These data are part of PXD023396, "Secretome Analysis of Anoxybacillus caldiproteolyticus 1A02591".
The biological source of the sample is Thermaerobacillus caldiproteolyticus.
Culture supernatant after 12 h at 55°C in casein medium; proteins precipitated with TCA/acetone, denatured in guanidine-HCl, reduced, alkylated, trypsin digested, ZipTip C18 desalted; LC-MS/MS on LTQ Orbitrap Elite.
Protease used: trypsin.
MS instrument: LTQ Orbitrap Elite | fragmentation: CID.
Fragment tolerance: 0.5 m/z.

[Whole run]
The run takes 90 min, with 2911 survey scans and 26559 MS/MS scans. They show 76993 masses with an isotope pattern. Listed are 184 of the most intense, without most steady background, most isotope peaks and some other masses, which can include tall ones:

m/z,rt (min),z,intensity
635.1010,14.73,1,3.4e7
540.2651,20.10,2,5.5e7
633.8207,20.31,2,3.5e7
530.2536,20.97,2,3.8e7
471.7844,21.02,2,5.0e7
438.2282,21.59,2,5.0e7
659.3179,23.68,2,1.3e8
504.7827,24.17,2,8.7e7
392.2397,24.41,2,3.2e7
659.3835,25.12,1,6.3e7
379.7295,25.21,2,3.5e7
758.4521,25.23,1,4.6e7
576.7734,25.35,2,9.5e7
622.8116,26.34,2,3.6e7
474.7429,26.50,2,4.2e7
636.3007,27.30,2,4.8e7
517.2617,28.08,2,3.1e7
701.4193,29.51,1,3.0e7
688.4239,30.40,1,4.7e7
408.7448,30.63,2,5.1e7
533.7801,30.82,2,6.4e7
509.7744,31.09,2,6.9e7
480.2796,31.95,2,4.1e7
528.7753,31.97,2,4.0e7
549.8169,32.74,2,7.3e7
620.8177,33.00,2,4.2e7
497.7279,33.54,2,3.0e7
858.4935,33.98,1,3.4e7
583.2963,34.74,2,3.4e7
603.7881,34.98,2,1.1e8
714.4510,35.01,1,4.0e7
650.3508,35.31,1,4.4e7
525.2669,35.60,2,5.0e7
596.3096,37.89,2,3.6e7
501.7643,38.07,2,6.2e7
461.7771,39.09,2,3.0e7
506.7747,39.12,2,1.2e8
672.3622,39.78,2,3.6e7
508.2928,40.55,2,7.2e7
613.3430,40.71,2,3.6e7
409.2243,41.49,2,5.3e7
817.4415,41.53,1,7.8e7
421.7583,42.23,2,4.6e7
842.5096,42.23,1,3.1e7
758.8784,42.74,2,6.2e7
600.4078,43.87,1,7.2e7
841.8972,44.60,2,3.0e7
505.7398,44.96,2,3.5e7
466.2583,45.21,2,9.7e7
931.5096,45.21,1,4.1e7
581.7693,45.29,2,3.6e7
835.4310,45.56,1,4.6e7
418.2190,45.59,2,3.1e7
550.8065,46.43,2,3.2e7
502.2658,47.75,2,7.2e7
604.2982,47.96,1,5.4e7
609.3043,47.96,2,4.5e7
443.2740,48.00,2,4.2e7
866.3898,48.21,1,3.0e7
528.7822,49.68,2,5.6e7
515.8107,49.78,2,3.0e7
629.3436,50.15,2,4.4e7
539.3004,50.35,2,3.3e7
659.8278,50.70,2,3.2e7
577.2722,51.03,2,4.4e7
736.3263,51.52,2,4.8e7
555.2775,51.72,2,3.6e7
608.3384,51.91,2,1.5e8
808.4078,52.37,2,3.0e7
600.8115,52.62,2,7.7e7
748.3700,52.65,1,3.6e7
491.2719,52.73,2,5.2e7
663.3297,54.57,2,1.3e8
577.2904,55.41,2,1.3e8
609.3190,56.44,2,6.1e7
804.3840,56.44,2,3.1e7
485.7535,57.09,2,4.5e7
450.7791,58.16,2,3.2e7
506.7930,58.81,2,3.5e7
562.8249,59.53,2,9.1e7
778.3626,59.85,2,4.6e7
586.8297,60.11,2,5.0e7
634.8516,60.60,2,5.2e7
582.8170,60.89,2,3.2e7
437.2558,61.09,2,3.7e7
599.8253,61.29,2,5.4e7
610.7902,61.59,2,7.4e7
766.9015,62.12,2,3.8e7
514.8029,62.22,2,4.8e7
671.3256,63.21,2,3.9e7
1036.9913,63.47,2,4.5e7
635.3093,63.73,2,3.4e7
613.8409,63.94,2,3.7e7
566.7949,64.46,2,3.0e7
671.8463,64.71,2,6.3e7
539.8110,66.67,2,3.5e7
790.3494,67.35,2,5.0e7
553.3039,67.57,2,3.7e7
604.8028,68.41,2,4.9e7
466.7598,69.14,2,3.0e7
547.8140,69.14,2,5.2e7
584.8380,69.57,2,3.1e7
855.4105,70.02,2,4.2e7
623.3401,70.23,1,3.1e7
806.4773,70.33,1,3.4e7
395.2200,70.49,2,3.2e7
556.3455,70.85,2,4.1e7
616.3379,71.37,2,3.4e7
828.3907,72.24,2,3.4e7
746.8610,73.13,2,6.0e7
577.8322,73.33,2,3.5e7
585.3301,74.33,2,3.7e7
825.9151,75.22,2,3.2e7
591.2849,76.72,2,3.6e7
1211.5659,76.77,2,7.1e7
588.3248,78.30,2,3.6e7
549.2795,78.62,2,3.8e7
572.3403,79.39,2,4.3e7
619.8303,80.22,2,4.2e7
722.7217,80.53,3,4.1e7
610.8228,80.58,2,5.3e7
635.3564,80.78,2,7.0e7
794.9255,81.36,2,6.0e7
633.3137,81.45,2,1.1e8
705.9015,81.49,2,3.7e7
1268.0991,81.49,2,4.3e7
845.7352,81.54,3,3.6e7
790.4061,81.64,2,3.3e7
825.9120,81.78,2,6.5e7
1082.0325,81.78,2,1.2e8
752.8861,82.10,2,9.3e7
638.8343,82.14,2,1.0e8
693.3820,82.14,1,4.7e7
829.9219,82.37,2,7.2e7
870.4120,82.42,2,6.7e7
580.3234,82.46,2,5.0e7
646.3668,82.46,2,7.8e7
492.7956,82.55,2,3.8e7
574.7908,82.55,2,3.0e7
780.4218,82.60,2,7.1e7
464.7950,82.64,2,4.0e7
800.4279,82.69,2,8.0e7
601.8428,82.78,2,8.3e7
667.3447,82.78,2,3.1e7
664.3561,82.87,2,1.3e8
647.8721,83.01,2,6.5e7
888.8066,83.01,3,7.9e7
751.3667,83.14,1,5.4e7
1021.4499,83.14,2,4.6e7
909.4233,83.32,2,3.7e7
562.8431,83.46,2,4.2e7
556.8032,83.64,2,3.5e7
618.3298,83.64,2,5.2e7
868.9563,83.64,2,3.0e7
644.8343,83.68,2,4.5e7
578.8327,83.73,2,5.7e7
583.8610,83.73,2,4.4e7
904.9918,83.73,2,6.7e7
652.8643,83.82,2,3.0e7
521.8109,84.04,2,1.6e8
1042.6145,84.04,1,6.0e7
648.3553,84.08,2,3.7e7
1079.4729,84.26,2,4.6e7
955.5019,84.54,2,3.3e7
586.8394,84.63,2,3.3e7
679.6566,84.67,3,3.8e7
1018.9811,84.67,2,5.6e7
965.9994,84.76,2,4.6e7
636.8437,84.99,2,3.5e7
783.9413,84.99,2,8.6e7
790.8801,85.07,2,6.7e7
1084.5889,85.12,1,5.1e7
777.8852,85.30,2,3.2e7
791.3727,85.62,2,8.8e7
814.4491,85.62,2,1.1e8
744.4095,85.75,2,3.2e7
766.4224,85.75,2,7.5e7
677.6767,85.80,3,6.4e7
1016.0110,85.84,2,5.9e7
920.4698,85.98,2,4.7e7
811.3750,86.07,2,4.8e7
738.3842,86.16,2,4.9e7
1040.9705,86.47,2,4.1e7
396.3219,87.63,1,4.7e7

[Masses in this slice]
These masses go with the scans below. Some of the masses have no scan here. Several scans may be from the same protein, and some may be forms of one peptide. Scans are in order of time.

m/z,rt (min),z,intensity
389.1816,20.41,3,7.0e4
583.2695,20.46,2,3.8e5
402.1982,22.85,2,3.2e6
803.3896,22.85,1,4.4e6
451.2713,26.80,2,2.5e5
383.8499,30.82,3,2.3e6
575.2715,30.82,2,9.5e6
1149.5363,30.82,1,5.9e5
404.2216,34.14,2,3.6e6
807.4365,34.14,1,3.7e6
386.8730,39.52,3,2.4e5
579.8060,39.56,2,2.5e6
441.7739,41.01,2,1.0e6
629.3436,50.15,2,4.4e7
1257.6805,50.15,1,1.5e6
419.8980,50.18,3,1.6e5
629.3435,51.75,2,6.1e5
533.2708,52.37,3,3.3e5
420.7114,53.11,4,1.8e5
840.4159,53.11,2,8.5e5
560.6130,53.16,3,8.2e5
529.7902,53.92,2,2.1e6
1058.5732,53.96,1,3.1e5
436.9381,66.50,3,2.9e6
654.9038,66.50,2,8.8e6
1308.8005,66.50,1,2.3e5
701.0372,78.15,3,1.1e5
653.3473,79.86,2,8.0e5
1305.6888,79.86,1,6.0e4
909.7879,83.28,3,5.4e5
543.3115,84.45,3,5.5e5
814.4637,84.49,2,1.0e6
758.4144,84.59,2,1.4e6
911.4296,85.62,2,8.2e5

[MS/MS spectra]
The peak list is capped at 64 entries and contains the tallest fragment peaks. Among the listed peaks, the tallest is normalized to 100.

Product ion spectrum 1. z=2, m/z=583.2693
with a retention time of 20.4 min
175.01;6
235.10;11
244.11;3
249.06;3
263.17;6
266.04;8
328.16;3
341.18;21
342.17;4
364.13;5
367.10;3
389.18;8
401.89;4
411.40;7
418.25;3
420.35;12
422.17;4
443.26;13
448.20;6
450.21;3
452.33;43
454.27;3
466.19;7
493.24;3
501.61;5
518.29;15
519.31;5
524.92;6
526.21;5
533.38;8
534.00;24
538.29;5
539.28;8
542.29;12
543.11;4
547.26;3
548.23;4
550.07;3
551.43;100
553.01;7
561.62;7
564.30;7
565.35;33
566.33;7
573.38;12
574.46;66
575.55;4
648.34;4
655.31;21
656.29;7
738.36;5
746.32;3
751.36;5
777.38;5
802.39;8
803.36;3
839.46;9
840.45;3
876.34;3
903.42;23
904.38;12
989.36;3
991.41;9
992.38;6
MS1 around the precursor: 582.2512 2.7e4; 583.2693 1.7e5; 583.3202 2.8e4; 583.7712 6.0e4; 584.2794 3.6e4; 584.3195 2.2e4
Fragment matches: a2 at 235.10, b2 at 263.17, y5^2 at 328.16, b3 at 364.13, y3 at 389.18, y7-H2O^2 at 443.26, y7^2 at 452.33, b4-H2O at 493.24, y4 at 518.29, y4 13C at 519.31, y8^2 at 534.00, prec-H2O^2 at 574.46, b5 at 648.34, y5 at 655.31, y5 13C at 656.29, b6 at 777.38, y6 at 802.39, y6 13C at 803.36, b7 at 876.34, y7 at 903.42, y7 13C at 904.38, b8 at 991.41, b8 13C at 992.38
Potential peptides:
  VYTM[+15.9949]HEVDR [99%]
Source protein: Arginase (HNR31_003065, A0A7V9Z963, Thermaerobacillus caldiproteolyticus)

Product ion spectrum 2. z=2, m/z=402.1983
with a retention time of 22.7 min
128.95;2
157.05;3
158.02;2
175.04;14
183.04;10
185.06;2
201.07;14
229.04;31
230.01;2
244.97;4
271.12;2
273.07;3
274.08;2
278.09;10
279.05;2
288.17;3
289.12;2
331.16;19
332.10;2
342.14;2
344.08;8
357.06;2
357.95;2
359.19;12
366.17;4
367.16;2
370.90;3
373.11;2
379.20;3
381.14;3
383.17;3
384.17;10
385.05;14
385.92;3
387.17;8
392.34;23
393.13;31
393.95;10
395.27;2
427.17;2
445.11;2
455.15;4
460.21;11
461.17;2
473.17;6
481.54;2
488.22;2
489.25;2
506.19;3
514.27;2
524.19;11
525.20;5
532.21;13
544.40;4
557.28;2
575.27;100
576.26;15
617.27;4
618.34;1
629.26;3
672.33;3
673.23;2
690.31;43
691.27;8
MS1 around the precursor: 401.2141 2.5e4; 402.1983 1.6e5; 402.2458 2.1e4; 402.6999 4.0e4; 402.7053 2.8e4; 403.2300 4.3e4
Fragment matches: y1-H2O at 157.05, y1 at 175.04, a2 at 201.07, b2 at 229.04, y5^2 at 288.17, y3 at 331.16, b3 at 344.08, prec-H2O^2 at 393.13, b4-H2O at 455.15, y4 at 460.21, y4 13C at 461.17, b4 at 473.17, y5 at 575.27, y5 13C at 576.26, b6 at 629.26, y6-H2O at 672.33, y6 at 690.31, y6 13C at 691.27
Potential peptides:
  IDDEGVR [99%]
Source protein: Arginase (HNR31_003065, A0A7V9Z963, Thermaerobacillus caldiproteolyticus)

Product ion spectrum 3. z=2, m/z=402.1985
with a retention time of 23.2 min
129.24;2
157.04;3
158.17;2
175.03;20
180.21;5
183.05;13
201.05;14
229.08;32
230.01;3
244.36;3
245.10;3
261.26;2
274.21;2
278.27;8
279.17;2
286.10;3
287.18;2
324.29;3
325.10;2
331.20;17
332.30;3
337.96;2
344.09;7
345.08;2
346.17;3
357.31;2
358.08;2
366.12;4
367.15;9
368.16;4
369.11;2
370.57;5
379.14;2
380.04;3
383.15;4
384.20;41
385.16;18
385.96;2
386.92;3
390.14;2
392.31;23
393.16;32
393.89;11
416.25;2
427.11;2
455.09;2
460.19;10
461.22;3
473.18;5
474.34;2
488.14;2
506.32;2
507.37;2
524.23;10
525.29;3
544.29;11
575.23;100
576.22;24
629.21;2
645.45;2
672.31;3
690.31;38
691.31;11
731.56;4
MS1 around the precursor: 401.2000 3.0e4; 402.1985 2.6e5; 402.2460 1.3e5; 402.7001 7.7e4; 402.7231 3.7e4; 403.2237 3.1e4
The same precursor as scan 2. Recurring here: scan 2's b3, b4, b6, y1, y3, y4, y5 and y6.
Fragment matches: y1-H2O at 157.04, y1 at 175.03, a2 at 201.05, b2 at 229.08, y2 at 274.21, y3 at 331.20, b3 at 344.09, prec-H2O^2 at 393.16, b4-H2O at 455.09, y4 at 460.19, y4 13C at 461.22, b4 at 473.18, y5 at 575.23, y5 13C at 576.22, b6 at 629.21, y6-H2O at 672.31, y6 at 690.31, y6 13C at 691.31
Potential peptides:
  IDDEGVR [99%]
Source protein: Arginase (HNR31_003065, A0A7V9Z963, Thermaerobacillus caldiproteolyticus)

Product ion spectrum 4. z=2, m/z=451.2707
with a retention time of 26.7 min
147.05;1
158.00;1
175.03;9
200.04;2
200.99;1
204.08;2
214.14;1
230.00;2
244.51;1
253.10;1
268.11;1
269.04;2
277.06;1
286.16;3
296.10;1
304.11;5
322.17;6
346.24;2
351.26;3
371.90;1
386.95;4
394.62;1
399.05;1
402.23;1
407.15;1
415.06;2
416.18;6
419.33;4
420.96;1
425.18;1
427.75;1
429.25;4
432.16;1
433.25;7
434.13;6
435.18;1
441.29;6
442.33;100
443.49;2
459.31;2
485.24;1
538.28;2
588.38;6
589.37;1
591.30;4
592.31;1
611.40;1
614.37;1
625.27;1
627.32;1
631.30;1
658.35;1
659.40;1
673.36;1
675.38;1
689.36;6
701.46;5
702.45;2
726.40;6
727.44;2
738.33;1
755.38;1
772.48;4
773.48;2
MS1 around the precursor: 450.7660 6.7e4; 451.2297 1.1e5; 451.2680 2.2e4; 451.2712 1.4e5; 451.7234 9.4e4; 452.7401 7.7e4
Fragment matches: a3 at 286.16, y3 at 346.24, y6^2 at 351.26, y7^2 at 386.95, y4-H2O at 441.29, prec-H2O^2 at 442.33, y4 at 459.31, y5 at 588.38, y5 13C at 589.37, y6 at 701.46, y6 13C at 702.45, y7 at 772.48, y7 13C at 773.48
Potential peptides:
  EAIEIAKK [99%]
Source protein: RsfA family transcription factor (HNR31_000865, A0A7V9Z550, Thermaerobacillus caldiproteolyticus)

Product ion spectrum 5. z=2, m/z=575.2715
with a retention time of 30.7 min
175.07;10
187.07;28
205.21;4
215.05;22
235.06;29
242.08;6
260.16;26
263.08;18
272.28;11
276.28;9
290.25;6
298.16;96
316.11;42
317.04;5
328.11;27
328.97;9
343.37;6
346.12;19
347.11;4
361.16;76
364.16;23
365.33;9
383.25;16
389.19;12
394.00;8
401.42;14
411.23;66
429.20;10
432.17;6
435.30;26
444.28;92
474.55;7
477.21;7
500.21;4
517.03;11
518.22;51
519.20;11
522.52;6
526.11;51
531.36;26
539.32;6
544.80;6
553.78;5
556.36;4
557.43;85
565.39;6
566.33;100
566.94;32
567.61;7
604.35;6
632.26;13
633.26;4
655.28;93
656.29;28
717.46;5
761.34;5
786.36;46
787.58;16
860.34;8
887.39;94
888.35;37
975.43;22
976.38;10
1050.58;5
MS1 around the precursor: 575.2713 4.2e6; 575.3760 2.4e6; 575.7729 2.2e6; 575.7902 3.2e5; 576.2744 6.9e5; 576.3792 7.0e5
Against scan 1, this peptide measures about 16.00 Da lighter. Recurring here: that scan's b2, b3, y3, y4, y5 and y5^2. Shifted by that mass: scan 1's b5 to 632.26, b6 to 761.34, b7 to 860.34, b8 to 975.43, y6 to 786.36.
Fragment matches: y1 at 175.07, a2 at 235.06, b2 at 263.08, y2 at 290.25, y5^2 at 328.11, b3-H2O at 346.12, b3 at 364.16, y3 at 389.19, y7-H2O^2 at 435.30, y7^2 at 444.28, b4-H2O at 477.21, y4-H2O at 500.21, y4 at 518.22, y4 13C at 519.20, y8^2 at 526.11, prec-H2O^2 at 566.33, a5 at 604.35, b5 at 632.26, b5 13C at 633.26, y5 at 655.28, y5 13C at 656.29, b6 at 761.34, y6 at 786.36, b7 at 860.34, y7 at 887.39, y7 13C at 888.35, b8 at 975.43, b8 13C at 976.38, y8 at 1050.58
Potential peptides:
  VYTMHEVDR [99%]
Source protein: Arginase (HNR31_003065, A0A7V9Z963, Thermaerobacillus caldiproteolyticus)

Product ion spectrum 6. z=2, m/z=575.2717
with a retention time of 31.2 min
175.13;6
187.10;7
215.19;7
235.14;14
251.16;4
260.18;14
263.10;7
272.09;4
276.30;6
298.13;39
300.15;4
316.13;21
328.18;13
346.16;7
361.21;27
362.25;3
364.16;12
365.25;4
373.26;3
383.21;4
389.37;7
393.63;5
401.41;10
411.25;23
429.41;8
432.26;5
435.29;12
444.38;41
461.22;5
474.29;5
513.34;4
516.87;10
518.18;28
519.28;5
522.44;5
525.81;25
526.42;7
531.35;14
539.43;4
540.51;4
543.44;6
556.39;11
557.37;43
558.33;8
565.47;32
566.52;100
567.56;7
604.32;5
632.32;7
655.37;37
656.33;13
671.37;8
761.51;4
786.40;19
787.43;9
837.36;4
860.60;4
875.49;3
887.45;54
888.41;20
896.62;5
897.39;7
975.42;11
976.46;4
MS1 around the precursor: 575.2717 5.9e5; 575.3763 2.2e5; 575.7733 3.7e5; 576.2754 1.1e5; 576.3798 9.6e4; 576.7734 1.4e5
Same precursor as scan 5. Shared peaks include scan 5's y3, y4, y5, y5^2, y6, y7, y7^2 and y8^2.
Fragment matches: y1 at 175.13, a2 at 235.14, b2 at 263.10, y2-H2O at 272.09, y5^2 at 328.18, b3-H2O at 346.16, b3 at 364.16, b3 13C at 365.25, y3 at 389.37, y7-H2O^2 at 435.29, y7^2 at 444.38, y8-H2O^2 at 516.87, y4 at 518.18, y4 13C at 519.28, y8^2 at 525.81, prec-H2O^2 at 566.52, a5 at 604.32, b5 at 632.32, y5 at 655.37, y5 13C at 656.33, y6 at 786.40, y6 13C at 787.43, y7 at 887.45, y7 13C at 888.41, b8 at 975.42, b8 13C at 976.46
Potential peptides:
  VYTMHEVDR [99%]
Source protein: Arginase (HNR31_003065, A0A7V9Z963, Thermaerobacillus caldiproteolyticus)

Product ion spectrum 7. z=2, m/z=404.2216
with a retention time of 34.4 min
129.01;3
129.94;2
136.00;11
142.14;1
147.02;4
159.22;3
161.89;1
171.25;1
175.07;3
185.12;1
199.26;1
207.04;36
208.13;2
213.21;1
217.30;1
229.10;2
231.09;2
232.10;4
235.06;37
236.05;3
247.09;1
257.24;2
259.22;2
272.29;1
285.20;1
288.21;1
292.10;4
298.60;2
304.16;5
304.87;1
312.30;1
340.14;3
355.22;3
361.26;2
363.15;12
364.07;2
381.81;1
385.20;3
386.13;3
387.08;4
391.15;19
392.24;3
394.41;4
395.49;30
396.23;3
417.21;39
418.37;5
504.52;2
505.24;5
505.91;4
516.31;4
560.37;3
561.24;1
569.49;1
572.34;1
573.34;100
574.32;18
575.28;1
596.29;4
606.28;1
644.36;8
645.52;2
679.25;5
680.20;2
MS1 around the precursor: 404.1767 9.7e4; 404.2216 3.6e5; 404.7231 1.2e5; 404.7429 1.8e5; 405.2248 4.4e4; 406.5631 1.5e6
Fragment matches: y1 at 175.07, a2 at 207.04, b2 at 235.06, b3 at 292.10, y2 at 304.16, a4 at 363.15, b4 at 391.15, b4 13C at 392.24, prec-H2O^2 at 395.49, y3 at 417.21, y3 13C at 418.37, y4 at 516.31, y5 at 573.34, y5 13C at 574.32, y6 at 644.36, y6 13C at 645.52
Potential peptides:
  YAGVIER [99%]
Source protein: Arginase (HNR31_003065, A0A7V9Z963, Thermaerobacillus caldiproteolyticus)

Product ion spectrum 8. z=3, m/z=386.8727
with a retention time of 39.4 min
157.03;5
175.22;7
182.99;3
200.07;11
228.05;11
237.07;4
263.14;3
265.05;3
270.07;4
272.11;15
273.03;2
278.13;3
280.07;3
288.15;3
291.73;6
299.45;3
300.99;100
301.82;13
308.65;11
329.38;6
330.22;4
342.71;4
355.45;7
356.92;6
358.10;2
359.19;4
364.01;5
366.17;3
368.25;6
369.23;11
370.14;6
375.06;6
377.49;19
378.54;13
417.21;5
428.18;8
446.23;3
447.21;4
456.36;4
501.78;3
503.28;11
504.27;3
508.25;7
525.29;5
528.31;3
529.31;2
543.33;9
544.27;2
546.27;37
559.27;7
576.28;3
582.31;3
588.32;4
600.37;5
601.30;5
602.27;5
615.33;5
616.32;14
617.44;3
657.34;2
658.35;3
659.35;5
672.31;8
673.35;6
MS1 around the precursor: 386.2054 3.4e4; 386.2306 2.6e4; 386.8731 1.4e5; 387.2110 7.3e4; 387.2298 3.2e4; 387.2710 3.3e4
Fragment matches: y1 at 175.22, y5^2 at 272.11, y2 at 288.15, y6^2 at 300.99, b6^2 at 308.65, y3 at 359.19, b4 or y4-H2O at 428.18, y4 at 446.23, y10^2 at 501.78, y5 at 543.33, y5 13C at 544.27, b5 at 559.27, y6 at 600.37, b6 at 616.32, b6 13C at 617.44
Potential peptides:
  RGVDMGPSAIR [99%]
Source protein: Arginase (HNR31_003065, A0A7V9Z963, Thermaerobacillus caldiproteolyticus)

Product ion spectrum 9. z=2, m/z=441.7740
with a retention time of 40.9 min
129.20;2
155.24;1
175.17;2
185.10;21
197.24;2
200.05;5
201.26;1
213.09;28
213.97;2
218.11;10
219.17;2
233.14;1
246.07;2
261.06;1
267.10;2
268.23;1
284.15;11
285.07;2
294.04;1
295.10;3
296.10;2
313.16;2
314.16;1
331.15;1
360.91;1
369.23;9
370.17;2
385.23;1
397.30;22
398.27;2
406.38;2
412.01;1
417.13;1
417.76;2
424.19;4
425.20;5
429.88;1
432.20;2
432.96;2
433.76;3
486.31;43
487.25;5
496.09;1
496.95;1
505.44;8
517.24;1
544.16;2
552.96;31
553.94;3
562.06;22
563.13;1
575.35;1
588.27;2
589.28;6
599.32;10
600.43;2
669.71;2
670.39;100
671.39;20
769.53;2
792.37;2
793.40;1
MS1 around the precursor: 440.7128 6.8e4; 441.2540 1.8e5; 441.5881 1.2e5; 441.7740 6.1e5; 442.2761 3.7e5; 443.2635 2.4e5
Fragment matches: y1-H2O at 129.20, a2 at 185.10, b2 at 213.09, b3 at 284.15, b4 at 397.30, b4 13C at 398.27, prec-H2O^2 at 432.96, y4 at 486.31, y4 13C at 487.25, y5 at 599.32, y5 13C at 600.43, y6 at 670.39, y6 13C at 671.39, y7 at 769.53
Potential peptides:
  IVAIPNQK [75%]
  none of these [25%]
Source protein: Riboflavin biosynthesis protein RibD (HNR31_000058, A0A7W0BWE1, Thermaerobacillus caldiproteolyticus), if the peptide is right

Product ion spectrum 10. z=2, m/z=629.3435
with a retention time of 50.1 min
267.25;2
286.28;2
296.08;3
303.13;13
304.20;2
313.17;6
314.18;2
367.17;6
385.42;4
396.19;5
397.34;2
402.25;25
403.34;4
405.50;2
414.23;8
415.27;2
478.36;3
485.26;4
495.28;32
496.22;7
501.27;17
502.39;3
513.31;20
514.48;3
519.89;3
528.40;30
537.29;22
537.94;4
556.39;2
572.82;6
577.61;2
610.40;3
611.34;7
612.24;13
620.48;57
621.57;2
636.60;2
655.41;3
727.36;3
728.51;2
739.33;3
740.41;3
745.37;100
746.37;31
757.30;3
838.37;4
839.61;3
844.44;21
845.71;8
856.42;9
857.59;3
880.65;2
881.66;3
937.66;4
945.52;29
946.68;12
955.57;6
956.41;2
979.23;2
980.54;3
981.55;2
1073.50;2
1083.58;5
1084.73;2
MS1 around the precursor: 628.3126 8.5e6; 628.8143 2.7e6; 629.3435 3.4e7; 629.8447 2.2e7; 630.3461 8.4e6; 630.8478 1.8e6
Fragment matches: b3-NH3 at 296.08, y2 at 303.13, b3 at 313.17, b4-H2O at 396.19, y3 at 402.25, y3 13C at 403.34, b4 at 414.23, b4 13C at 415.27, a5 at 485.26, b5-H2O at 495.28, y4 at 501.27, y4 13C at 502.39, b5 at 513.31, b5 13C at 514.48, y9-H2O^2 at 528.40, y9^2 at 537.29, y10^2 at 572.82, b6-H2O at 610.40, b6-NH3 at 611.34, y5-H2O at 612.24, prec-H2O^2 at 620.48, y6-H2O at 727.36, b7-H2O at 739.33, y6 at 745.37, y6 13C at 746.37, b7 at 757.30, b8-H2O at 838.37, y7 at 844.44, b8 at 856.42, b8 13C at 857.59, y8 at 945.52, y8 13C at 946.68, b9 at 955.57, b9 13C at 956.41, b10 at 1083.58, b10 13C at 1084.73
Potential peptides:
  LAQTVDEVVQR [99%]
Source protein: Arginase (HNR31_003065, A0A7V9Z963, Thermaerobacillus caldiproteolyticus)

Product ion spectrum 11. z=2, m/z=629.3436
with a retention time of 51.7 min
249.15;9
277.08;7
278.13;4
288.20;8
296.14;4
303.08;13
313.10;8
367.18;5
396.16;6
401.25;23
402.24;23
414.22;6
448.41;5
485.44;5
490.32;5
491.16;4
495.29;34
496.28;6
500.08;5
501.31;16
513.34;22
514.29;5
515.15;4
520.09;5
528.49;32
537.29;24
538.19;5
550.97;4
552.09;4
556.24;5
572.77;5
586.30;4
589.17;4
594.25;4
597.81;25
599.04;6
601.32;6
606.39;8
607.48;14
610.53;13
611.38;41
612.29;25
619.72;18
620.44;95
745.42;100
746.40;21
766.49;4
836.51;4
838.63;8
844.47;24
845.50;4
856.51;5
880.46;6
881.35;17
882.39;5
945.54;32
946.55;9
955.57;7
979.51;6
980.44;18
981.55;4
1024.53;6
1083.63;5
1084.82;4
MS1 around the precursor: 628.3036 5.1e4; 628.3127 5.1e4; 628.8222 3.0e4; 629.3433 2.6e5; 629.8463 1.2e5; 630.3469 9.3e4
The same precursor as scan 10, but 2 min later. Recurring here: scan 10's y2, y3, y4, y6, y7, y8, y9^2 and y10^2.
Fragment matches: b3-NH3 at 296.14, y2 at 303.08, b3 at 313.10, b4-H2O at 396.16, y3 at 402.24, b4 at 414.22, b5-H2O at 495.29, y4 at 501.31, b5 at 513.34, b5 13C at 514.29, y9-H2O^2 at 528.49, y9^2 at 537.29, y10^2 at 572.77, b6-NH3 at 611.38, prec-H2O^2 at 620.44, y6 at 745.42, y6 13C at 746.40, y7 at 844.47, y7 13C at 845.50, b8 at 856.51, y8 at 945.54, y8 13C at 946.55, b9 at 955.57, b10 at 1083.63, b10 13C at 1084.82
Potential peptides:
  LAQTVDEVVQR [99%]
Source protein: Arginase (HNR31_003065, A0A7V9Z963, Thermaerobacillus caldiproteolyticus)

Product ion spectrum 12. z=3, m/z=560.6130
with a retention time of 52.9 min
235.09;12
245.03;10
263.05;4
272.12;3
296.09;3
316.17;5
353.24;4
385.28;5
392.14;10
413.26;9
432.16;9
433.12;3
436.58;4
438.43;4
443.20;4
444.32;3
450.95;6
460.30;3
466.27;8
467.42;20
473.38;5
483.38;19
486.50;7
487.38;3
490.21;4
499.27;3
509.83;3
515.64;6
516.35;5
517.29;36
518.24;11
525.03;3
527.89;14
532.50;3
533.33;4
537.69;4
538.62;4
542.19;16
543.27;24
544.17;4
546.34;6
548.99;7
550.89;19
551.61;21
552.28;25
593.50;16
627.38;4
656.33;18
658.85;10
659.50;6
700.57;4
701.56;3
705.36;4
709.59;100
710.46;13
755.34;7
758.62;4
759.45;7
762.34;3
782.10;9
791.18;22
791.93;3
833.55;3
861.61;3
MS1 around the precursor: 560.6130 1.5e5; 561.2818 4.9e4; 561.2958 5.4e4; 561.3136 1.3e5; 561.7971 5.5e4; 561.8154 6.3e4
Compared with scan 6, the neutral mass is about 530.29 Da heavier. The peaks in common include scan 6's b2. Shifted by that mass, divided by the ion's charge: that scan's y1 to 705.36 (y6 here), y5^2 to 593.50 (y10^2 here), y7^2 to 709.59 (y12^2 here), y8^2 to 791.18 (y13^2 here).
Fragment matches: a2 at 235.09, b2-H2O at 245.03, b2 at 263.05, y8^2 at 460.30, y13^3 at 527.89, y10^2 at 593.50, y11^2 at 658.85, y6 at 705.36, y12^2 at 709.59, y13-H2O^2 at 782.10, y13^2 at 791.18
Potential peptides:
  VYTMHEVDRLGMTK [99%]
Source protein: Arginase (HNR31_003065, A0A7V9Z963, Thermaerobacillus caldiproteolyticus)

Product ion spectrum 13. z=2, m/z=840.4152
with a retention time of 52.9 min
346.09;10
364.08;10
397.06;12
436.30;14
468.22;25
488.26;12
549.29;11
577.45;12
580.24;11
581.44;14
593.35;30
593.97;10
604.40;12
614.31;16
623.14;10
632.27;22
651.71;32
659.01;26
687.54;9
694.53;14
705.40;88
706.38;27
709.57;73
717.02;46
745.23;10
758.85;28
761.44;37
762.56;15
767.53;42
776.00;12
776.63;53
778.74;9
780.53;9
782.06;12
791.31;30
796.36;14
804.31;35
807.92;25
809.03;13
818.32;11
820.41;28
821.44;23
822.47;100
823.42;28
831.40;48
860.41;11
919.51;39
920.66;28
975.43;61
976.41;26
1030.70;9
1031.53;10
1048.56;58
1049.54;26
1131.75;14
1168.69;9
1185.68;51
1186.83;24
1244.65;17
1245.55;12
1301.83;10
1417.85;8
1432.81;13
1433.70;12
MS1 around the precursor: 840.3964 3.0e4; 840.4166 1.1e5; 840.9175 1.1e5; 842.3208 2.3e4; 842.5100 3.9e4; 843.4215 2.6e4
The same neutral mass as scan 12, at another charge and at about the same time. Shared peaks include scan 12's y6, y10^2, y11^2, y12^2 and y13^2.
Fragment matches: b3-H2O at 346.09, b3 at 364.08, y4 at 436.30, b8^2 at 488.26, y5 at 549.29, y10^2 at 593.35, b5-H2O at 614.31, b5 at 632.27, y11^2 at 659.01, y6 at 705.40, y6 13C at 706.38, y12^2 at 709.57, b12^2 at 717.02, b6 at 761.44, b6 13C at 762.56, b13^2 at 767.53, y13^2 at 791.31, y7 at 820.41, prec-H2O^2 at 831.40, b7 at 860.41, y8 at 919.51, y8 13C at 920.66, b8 at 975.43, b8 13C at 976.41, y9-NH3 at 1031.53, y9 at 1048.56, y9 13C at 1049.54, y10 at 1185.68, y10 13C at 1186.83, b10 at 1244.65, b10 13C at 1245.55, b12 at 1432.81, b12 13C at 1433.70
Potential peptides:
  VYTMHEVDRLGMTK [99%]
Source protein: Arginase (HNR31_003065, A0A7V9Z963, Thermaerobacillus caldiproteolyticus)

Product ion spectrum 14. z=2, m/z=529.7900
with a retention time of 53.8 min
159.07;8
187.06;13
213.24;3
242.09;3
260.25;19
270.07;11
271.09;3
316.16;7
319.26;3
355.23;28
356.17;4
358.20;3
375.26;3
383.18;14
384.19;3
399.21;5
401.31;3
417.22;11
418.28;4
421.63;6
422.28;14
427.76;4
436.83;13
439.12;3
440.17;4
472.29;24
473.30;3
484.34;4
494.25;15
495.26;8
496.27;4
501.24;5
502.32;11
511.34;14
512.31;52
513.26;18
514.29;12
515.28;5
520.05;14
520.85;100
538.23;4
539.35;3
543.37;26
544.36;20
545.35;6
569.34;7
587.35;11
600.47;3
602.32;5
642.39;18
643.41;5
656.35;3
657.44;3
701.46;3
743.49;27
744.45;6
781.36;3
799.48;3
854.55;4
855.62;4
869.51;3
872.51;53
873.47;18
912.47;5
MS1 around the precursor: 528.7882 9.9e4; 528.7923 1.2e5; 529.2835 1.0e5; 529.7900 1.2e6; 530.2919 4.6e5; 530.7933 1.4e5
Fragment matches: a2 at 159.07, b2 at 187.06, y2 at 260.25, b3 at 316.16, y3-NH3 at 358.20, y3 at 375.26, b4-H2O at 399.21, b4 at 417.22, b4 13C at 418.28, y8^2 at 436.83, y4 at 472.29, y4 13C at 473.30, a5 at 502.32, y5-H2O at 511.34, b5-H2O or y5-NH3 at 512.31, prec-H2O^2 at 520.85, b6-H2O at 569.34, b6 at 587.35, y6 at 642.39, y6 13C at 643.41, a7 at 656.35, y7 at 743.49, y7 13C at 744.45, b8-H2O at 781.36, b8 at 799.48, y8-H2O at 854.55, y8 at 872.51, y8 13C at 873.47, b9 at 912.47
Potential peptides:
  SVETIGPDIK [99%]
Source protein: Riboflavin biosynthesis protein RibD (HNR31_000058, A0A7W0BWE1, Thermaerobacillus caldiproteolyticus)

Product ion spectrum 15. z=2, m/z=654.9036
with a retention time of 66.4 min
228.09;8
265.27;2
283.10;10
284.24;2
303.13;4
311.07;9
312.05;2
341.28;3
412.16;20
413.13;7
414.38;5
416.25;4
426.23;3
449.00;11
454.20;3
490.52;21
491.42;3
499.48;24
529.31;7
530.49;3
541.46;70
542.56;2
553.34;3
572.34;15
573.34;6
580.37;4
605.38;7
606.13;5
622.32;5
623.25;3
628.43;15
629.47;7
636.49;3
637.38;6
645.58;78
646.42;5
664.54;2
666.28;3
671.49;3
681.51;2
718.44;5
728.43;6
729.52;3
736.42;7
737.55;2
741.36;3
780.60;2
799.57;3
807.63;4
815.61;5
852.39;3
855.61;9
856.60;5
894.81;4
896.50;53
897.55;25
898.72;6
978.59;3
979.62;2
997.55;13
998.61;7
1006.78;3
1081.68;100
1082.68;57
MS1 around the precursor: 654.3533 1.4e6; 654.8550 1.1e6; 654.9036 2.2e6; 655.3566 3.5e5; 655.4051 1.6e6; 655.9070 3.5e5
Fragment matches: b2 at 228.09, y3 at 303.13, y4 at 416.25, a4 at 426.23, b4 at 454.20, y5 at 529.31, y5 13C at 530.49, y10^2 at 541.46, y11^2 at 605.38, y6 at 628.43, y6 13C at 629.47, prec-H2O^2 at 645.58, b6 at 681.51, b7 at 780.60, y8 at 855.61, y8 13C at 856.60, b9 at 1006.78, y10 at 1081.68, y10 13C at 1082.68
Potential peptides:
  VKPENIVLIGAR [99%]
Source protein: Arginase (HNR31_003065, A0A7V9Z963, Thermaerobacillus caldiproteolyticus)

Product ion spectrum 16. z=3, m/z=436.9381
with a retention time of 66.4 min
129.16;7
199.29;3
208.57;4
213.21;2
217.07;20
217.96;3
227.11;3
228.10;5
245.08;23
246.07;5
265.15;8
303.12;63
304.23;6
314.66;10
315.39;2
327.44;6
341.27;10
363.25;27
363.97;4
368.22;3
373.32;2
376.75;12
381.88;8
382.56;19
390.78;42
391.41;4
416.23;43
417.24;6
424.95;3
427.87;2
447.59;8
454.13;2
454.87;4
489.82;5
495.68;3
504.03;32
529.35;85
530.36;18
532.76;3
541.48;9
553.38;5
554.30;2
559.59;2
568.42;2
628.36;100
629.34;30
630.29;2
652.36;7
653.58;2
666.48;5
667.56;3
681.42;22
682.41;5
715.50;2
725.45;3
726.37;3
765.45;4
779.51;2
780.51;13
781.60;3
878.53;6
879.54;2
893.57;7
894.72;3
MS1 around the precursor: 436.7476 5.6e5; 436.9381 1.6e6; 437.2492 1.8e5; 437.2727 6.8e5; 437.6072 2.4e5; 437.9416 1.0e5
Same neutral mass as scan 15, at another charge and at about the same time. The peaks in common include scan 15's b6, b7, y3, y4, y5, y6 and y10^2.
Fragment matches: y5^2 at 265.15, y3 at 303.12, y6^2 at 314.66, b6^2 at 341.27, b7^2 at 390.78, y4 at 416.23, y4 13C at 417.24, b8^2 at 447.59, b9^2 at 504.03, y5 at 529.35, y5 13C at 530.36, y10^2 at 541.48, y6 at 628.36, y6 13C at 629.34, b6 at 681.42, b6 13C at 682.41, b7 at 780.51, b7 13C at 781.60, b8 at 893.57, b8 13C at 894.72
Potential peptides:
  VKPENIVLIGAR [99%]
Source protein: Arginase (HNR31_003065, A0A7V9Z963, Thermaerobacillus caldiproteolyticus)

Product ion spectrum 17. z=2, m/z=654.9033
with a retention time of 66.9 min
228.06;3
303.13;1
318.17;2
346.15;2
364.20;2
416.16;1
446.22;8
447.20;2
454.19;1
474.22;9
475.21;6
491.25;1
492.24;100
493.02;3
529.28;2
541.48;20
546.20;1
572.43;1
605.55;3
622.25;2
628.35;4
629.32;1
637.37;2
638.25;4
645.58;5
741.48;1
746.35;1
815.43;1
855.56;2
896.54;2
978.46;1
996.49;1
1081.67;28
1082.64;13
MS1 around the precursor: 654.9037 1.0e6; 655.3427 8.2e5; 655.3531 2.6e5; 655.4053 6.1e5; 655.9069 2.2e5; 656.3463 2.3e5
Same neutral mass as scan 16, in a different charge state and at about the same time. Recurring here: scan 16's y3, y5, y6 and y10^2.
Fragment matches: y3 at 303.13, b4 at 454.19, y5 at 529.28, y10^2 at 541.48, y11^2 at 605.55, y6 at 628.35, y6 13C at 629.32, y8 at 855.56, y10 at 1081.67, y10 13C at 1082.64
Potential peptides:
  VKPENIVLIGAR [99%]
Source protein: Arginase (HNR31_003065, A0A7V9Z963, Thermaerobacillus caldiproteolyticus)

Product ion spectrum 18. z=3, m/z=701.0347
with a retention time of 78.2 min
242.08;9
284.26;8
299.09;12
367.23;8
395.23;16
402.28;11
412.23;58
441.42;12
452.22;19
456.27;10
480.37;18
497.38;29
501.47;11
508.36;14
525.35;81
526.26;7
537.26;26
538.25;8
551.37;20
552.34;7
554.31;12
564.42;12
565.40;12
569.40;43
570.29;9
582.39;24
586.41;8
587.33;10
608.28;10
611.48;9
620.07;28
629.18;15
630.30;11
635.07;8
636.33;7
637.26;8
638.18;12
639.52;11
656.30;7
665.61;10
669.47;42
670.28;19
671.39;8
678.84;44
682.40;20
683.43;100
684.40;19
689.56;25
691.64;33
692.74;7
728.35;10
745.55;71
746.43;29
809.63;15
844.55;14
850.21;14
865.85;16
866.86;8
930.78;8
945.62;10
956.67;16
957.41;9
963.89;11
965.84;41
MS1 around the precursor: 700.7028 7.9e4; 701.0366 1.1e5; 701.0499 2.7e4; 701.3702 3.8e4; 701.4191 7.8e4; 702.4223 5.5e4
Relative to scan 11, the neutral mass is about 843.41 Da heavier. The peaks in common include that scan's y3, y4, y6, y8 and y9^2.
Fragment matches: b3 at 242.08, y3 at 402.28, y4 at 501.47, y9^2 at 537.26, b6 at 587.33, b12^2 or y11^2 at 629.18, b13^2 at 678.84, y6 at 745.55, y6 13C at 746.43, y7 or b8 at 844.55, y15^2 at 865.85, y16^2 at 930.78, y8 at 945.62, b9 at 957.41, b18^2 at 963.89, y17^2 at 965.84
Potential peptides:
  AVAETN[+0.9840]EKLAQTVDEVVQR [80%]
  AVAETNEKLAQ[+0.9840]TVDEVVQR [10%]
  none of these [10%]
Source protein: Arginase (HNR31_003065, A0A7V9Z963, Thermaerobacillus caldiproteolyticus)

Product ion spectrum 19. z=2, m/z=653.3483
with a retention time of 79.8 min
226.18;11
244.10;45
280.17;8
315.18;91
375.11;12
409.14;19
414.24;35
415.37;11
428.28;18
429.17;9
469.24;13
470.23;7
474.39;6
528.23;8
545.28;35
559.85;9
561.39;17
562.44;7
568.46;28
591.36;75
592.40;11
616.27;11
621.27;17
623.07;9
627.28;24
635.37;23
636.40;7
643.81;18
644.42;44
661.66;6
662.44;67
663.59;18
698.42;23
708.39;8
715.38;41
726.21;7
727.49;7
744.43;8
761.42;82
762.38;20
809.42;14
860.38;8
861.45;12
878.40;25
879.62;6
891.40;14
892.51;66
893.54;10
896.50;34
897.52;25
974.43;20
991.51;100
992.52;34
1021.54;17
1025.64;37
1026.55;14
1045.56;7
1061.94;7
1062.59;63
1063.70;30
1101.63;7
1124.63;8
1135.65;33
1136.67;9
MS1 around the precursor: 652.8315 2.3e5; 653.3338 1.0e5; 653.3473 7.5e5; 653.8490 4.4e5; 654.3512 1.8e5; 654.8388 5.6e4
Fragment matches: y2-H2O at 226.18, y2 at 244.10, y3 at 315.18, b4 at 414.24, b4 13C at 415.37, y4 at 428.28, b5-NH3 at 528.23, b5 at 545.28, y10^2 at 568.46, y5 at 591.36, y5 13C at 592.40, b6-NH3 at 627.28, y6 at 662.44, y6 13C at 663.59, b7-NH3 at 698.42, b7 at 715.38, y7-NH3 at 744.43, y7 at 761.42, y7 13C at 762.38, b8-H2O at 860.38, b8-NH3 at 861.45, b8 at 878.40, y8 at 892.51, y8 13C at 893.54, b9-NH3 at 974.43, b9 at 991.51, b9 13C at 992.52, y9 at 1021.54, b10-NH3 at 1045.56, b10 at 1062.59, b10 13C at 1063.70, y10 at 1135.65, y10 13C at 1136.67
Potential peptides:
  AVNEMVAYIAPK [99%]
Source protein: Riboflavin biosynthesis protein RibD (HNR31_000058, A0A7W0BWE1, Thermaerobacillus caldiproteolyticus)

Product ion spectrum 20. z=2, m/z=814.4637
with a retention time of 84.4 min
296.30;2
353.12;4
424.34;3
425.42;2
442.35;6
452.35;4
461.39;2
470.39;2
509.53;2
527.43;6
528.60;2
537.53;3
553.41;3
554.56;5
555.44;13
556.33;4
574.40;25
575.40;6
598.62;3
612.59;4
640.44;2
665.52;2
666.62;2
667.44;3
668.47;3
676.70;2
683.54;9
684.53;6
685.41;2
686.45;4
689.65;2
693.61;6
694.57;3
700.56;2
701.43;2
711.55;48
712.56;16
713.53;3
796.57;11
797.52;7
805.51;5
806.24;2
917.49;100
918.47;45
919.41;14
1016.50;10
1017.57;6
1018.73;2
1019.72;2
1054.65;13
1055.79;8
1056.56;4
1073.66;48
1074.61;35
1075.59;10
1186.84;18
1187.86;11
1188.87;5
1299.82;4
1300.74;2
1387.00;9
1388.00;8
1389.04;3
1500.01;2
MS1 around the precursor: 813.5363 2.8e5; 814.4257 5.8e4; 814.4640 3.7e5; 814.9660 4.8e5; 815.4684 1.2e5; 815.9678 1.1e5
Fragment matches: b4-H2O at 424.34, b4 at 442.35, y4 at 461.39, b9^2 at 470.39, a5 at 527.43, b5 at 555.44, y5 at 574.40, y5 13C at 575.40, b6 at 612.59, a7 at 683.54, b7-H2O at 693.61, b7 at 711.55, b7 13C at 712.56, prec-H2O^2 at 805.51, y8 at 917.49, y8 13C at 918.47, y9 at 1016.50, y9 13C at 1017.57, b10 at 1054.65, b10 13C at 1055.79, y10 at 1073.66, y10 13C at 1074.61, y11 at 1186.84, y11 13C at 1187.86, y12 at 1299.82, y12 13C at 1300.74, y13 at 1387.00, y13 13C at 1388.00
Potential peptides:
  KISIIGVPMDLGQTR [99%]
Source protein: Arginase (HNR31_003065, A0A7V9Z963, Thermaerobacillus caldiproteolyticus)

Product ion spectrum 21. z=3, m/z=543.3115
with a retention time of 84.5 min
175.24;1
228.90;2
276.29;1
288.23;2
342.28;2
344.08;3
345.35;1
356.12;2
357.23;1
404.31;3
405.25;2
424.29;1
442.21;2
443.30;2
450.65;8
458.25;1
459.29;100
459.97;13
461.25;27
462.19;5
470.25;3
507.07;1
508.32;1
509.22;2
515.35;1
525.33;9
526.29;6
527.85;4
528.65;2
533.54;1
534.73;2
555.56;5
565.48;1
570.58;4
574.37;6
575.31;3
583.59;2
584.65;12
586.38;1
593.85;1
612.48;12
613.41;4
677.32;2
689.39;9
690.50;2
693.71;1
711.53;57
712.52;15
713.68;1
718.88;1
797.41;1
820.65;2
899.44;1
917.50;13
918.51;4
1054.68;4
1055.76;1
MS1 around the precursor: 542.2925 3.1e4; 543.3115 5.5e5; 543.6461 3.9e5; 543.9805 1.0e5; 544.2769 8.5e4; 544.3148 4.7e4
Same neutral mass as scan 20, at another charge and at about the same time. The peaks in common include that scan's b5, b6, b7, b9^2, b10, y4, y5 and y8.
Fragment matches: y3 at 404.31, b4 at 442.21, y8-H2O^2 or y8-NH3^2 at 450.65, y8^2 at 459.29, y4 at 461.25, y4 13C at 462.19, b9^2 at 470.25, b10^2 at 527.85, b5 at 555.56, y5 at 574.37, y5 13C at 575.31, b11^2 at 584.65, b6 at 612.48, b6 13C at 613.41, y6 at 689.39, y6 13C at 690.50, b7 at 711.53, b7 13C at 712.52, y8 at 917.50, y8 13C at 918.51, b10 at 1054.68, b10 13C at 1055.76
Potential peptides:
  KISIIGVPMDLGQTR [99%]
Source protein: Arginase (HNR31_003065, A0A7V9Z963, Thermaerobacillus caldiproteolyticus)

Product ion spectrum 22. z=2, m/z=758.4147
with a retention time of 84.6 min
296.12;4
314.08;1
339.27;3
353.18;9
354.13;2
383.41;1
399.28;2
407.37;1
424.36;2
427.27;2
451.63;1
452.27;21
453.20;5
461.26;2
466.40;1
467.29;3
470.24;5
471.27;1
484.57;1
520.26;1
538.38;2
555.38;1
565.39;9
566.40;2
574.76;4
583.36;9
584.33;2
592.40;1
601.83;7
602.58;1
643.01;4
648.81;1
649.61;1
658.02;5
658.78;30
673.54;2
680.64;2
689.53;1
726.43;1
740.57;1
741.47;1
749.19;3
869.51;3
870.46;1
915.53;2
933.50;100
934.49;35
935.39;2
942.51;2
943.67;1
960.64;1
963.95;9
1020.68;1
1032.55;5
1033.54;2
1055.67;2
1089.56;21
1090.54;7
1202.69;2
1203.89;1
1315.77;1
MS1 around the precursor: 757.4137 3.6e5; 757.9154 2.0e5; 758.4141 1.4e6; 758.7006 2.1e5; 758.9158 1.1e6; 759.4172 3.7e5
Fragment matches: b3-H2O at 296.12, y4 at 461.26, b6-H2O at 565.39, b6 at 583.36, b6 13C at 584.33, y11^2 at 601.83, y12^2 at 658.78, y8 at 933.50, y8 13C at 934.49, b9 at 942.51, b9 13C at 943.67, y9 at 1032.55, y9 13C at 1033.54, b10 at 1055.67, y10 at 1089.56, y10 13C at 1090.54, y11 at 1202.69
Potential peptides:
  ISIIGVPM[+15.9949]DLGQTR [99%]
Source protein: Arginase (HNR31_003065, A0A7V9Z963, Thermaerobacillus caldiproteolyticus)

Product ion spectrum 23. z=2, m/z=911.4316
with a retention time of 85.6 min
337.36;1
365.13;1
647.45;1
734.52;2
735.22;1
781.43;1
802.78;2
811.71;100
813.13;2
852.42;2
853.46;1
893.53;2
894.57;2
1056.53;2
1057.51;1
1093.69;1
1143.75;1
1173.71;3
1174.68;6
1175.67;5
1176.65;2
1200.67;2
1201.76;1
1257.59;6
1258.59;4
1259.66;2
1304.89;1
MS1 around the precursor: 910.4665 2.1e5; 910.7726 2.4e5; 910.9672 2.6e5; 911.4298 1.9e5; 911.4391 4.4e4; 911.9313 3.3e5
Fragment matches: y7 at 781.43, y17^2 at 811.71, y8 at 852.42, y8 13C at 853.46, y13 at 1257.59, y13 13C at 1258.59
Potential peptides:
  EAPGPIGGSGFASMADVMK [99%]
Source protein: Riboflavin biosynthesis protein RibD (HNR31_000058, A0A7W0BWE1, Thermaerobacillus caldiproteolyticus)

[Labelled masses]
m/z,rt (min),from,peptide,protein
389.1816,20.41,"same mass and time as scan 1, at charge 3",VYTM[+15.9949]HEVDR,Arginase (A0A7V9Z963)
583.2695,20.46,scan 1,VYTM[+15.9949]HEVDR,Arginase (A0A7V9Z963)
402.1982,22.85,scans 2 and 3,IDDEGVR,Arginase (A0A7V9Z963)
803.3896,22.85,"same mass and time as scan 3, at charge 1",IDDEGVR,Arginase (A0A7V9Z963)
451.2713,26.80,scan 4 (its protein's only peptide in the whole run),EAIEIAKK,RsfA family transcription factor (A0A7V9Z550) (rests on one peptide)
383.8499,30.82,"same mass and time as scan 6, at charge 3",VYTMHEVDR,Arginase (A0A7V9Z963)
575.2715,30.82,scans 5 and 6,VYTMHEVDR,Arginase (A0A7V9Z963)
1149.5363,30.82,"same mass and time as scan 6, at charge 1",VYTMHEVDR,Arginase (A0A7V9Z963)
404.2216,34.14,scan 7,YAGVIER,Arginase (A0A7V9Z963)
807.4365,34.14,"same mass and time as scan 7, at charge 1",YAGVIER,Arginase (A0A7V9Z963)
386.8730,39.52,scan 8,RGVDMGPSAIR,Arginase (A0A7V9Z963)
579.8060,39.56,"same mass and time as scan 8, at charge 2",RGVDMGPSAIR,Arginase (A0A7V9Z963)
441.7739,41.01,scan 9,IVAIPNQK (uncertain),"Riboflavin biosynthesis protein RibD (A0A7W0BWE1), if the peptide is right"
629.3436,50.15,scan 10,LAQTVDEVVQR,Arginase (A0A7V9Z963)
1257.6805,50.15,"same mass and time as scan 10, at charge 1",LAQTVDEVVQR,Arginase (A0A7V9Z963)
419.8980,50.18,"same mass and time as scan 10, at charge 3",LAQTVDEVVQR,Arginase (A0A7V9Z963)
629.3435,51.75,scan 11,LAQTVDEVVQR,Arginase (A0A7V9Z963)
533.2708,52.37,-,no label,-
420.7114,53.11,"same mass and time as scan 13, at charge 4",VYTMHEVDRLGMTK,Arginase (A0A7V9Z963)
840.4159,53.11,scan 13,VYTMHEVDRLGMTK,Arginase (A0A7V9Z963)
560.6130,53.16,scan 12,VYTMHEVDRLGMTK,Arginase (A0A7V9Z963)
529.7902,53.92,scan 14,SVETIGPDIK,Riboflavin biosynthesis protein RibD (A0A7W0BWE1)
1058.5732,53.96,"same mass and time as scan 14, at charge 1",SVETIGPDIK,Riboflavin biosynthesis protein RibD (A0A7W0BWE1)
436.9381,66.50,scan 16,VKPENIVLIGAR,Arginase (A0A7V9Z963)
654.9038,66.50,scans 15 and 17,VKPENIVLIGAR,Arginase (A0A7V9Z963)
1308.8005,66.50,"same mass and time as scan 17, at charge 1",VKPENIVLIGAR,Arginase (A0A7V9Z963)
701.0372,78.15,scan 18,AVAETN[+0.9840]EKLAQTVDEVVQR (uncertain),Arginase (A0A7V9Z963)
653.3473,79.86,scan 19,AVNEMVAYIAPK,Riboflavin biosynthesis protein RibD (A0A7W0BWE1)
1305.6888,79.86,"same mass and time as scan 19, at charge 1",AVNEMVAYIAPK,Riboflavin biosynthesis protein RibD (A0A7W0BWE1)
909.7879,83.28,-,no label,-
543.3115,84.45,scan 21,KISIIGVPMDLGQTR,Arginase (A0A7V9Z963)
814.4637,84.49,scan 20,KISIIGVPMDLGQTR,Arginase (A0A7V9Z963)
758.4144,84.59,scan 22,ISIIGVPM[+15.9949]DLGQTR,Arginase (A0A7V9Z963)
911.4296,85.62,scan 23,EAPGPIGGSGFASMADVMK,Riboflavin biosynthesis protein RibD (A0A7W0BWE1)

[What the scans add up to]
- Scans 1, 2, 3, 5, 6, 7, 8, 10, 11, 12, 13, 15, 16, 17, 18, 20, 21 and 22: 10 peptides of Arginase (HNR31_003065, A0A7V9Z963, Thermaerobacillus caldiproteolyticus). These scans cover residues 3-35, 57-63, 71-89, 165-176 and 193-206 of its 300 residues.
- Scans 14, 19 and 23: 3 peptides of Riboflavin biosynthesis protein RibD (HNR31_000058, A0A7W0BWE1, Thermaerobacillus caldiproteolyticus). These scans cover residues 306-317, 323-341 and 346-355 of its 366 residues. Scan 9 may belong here too.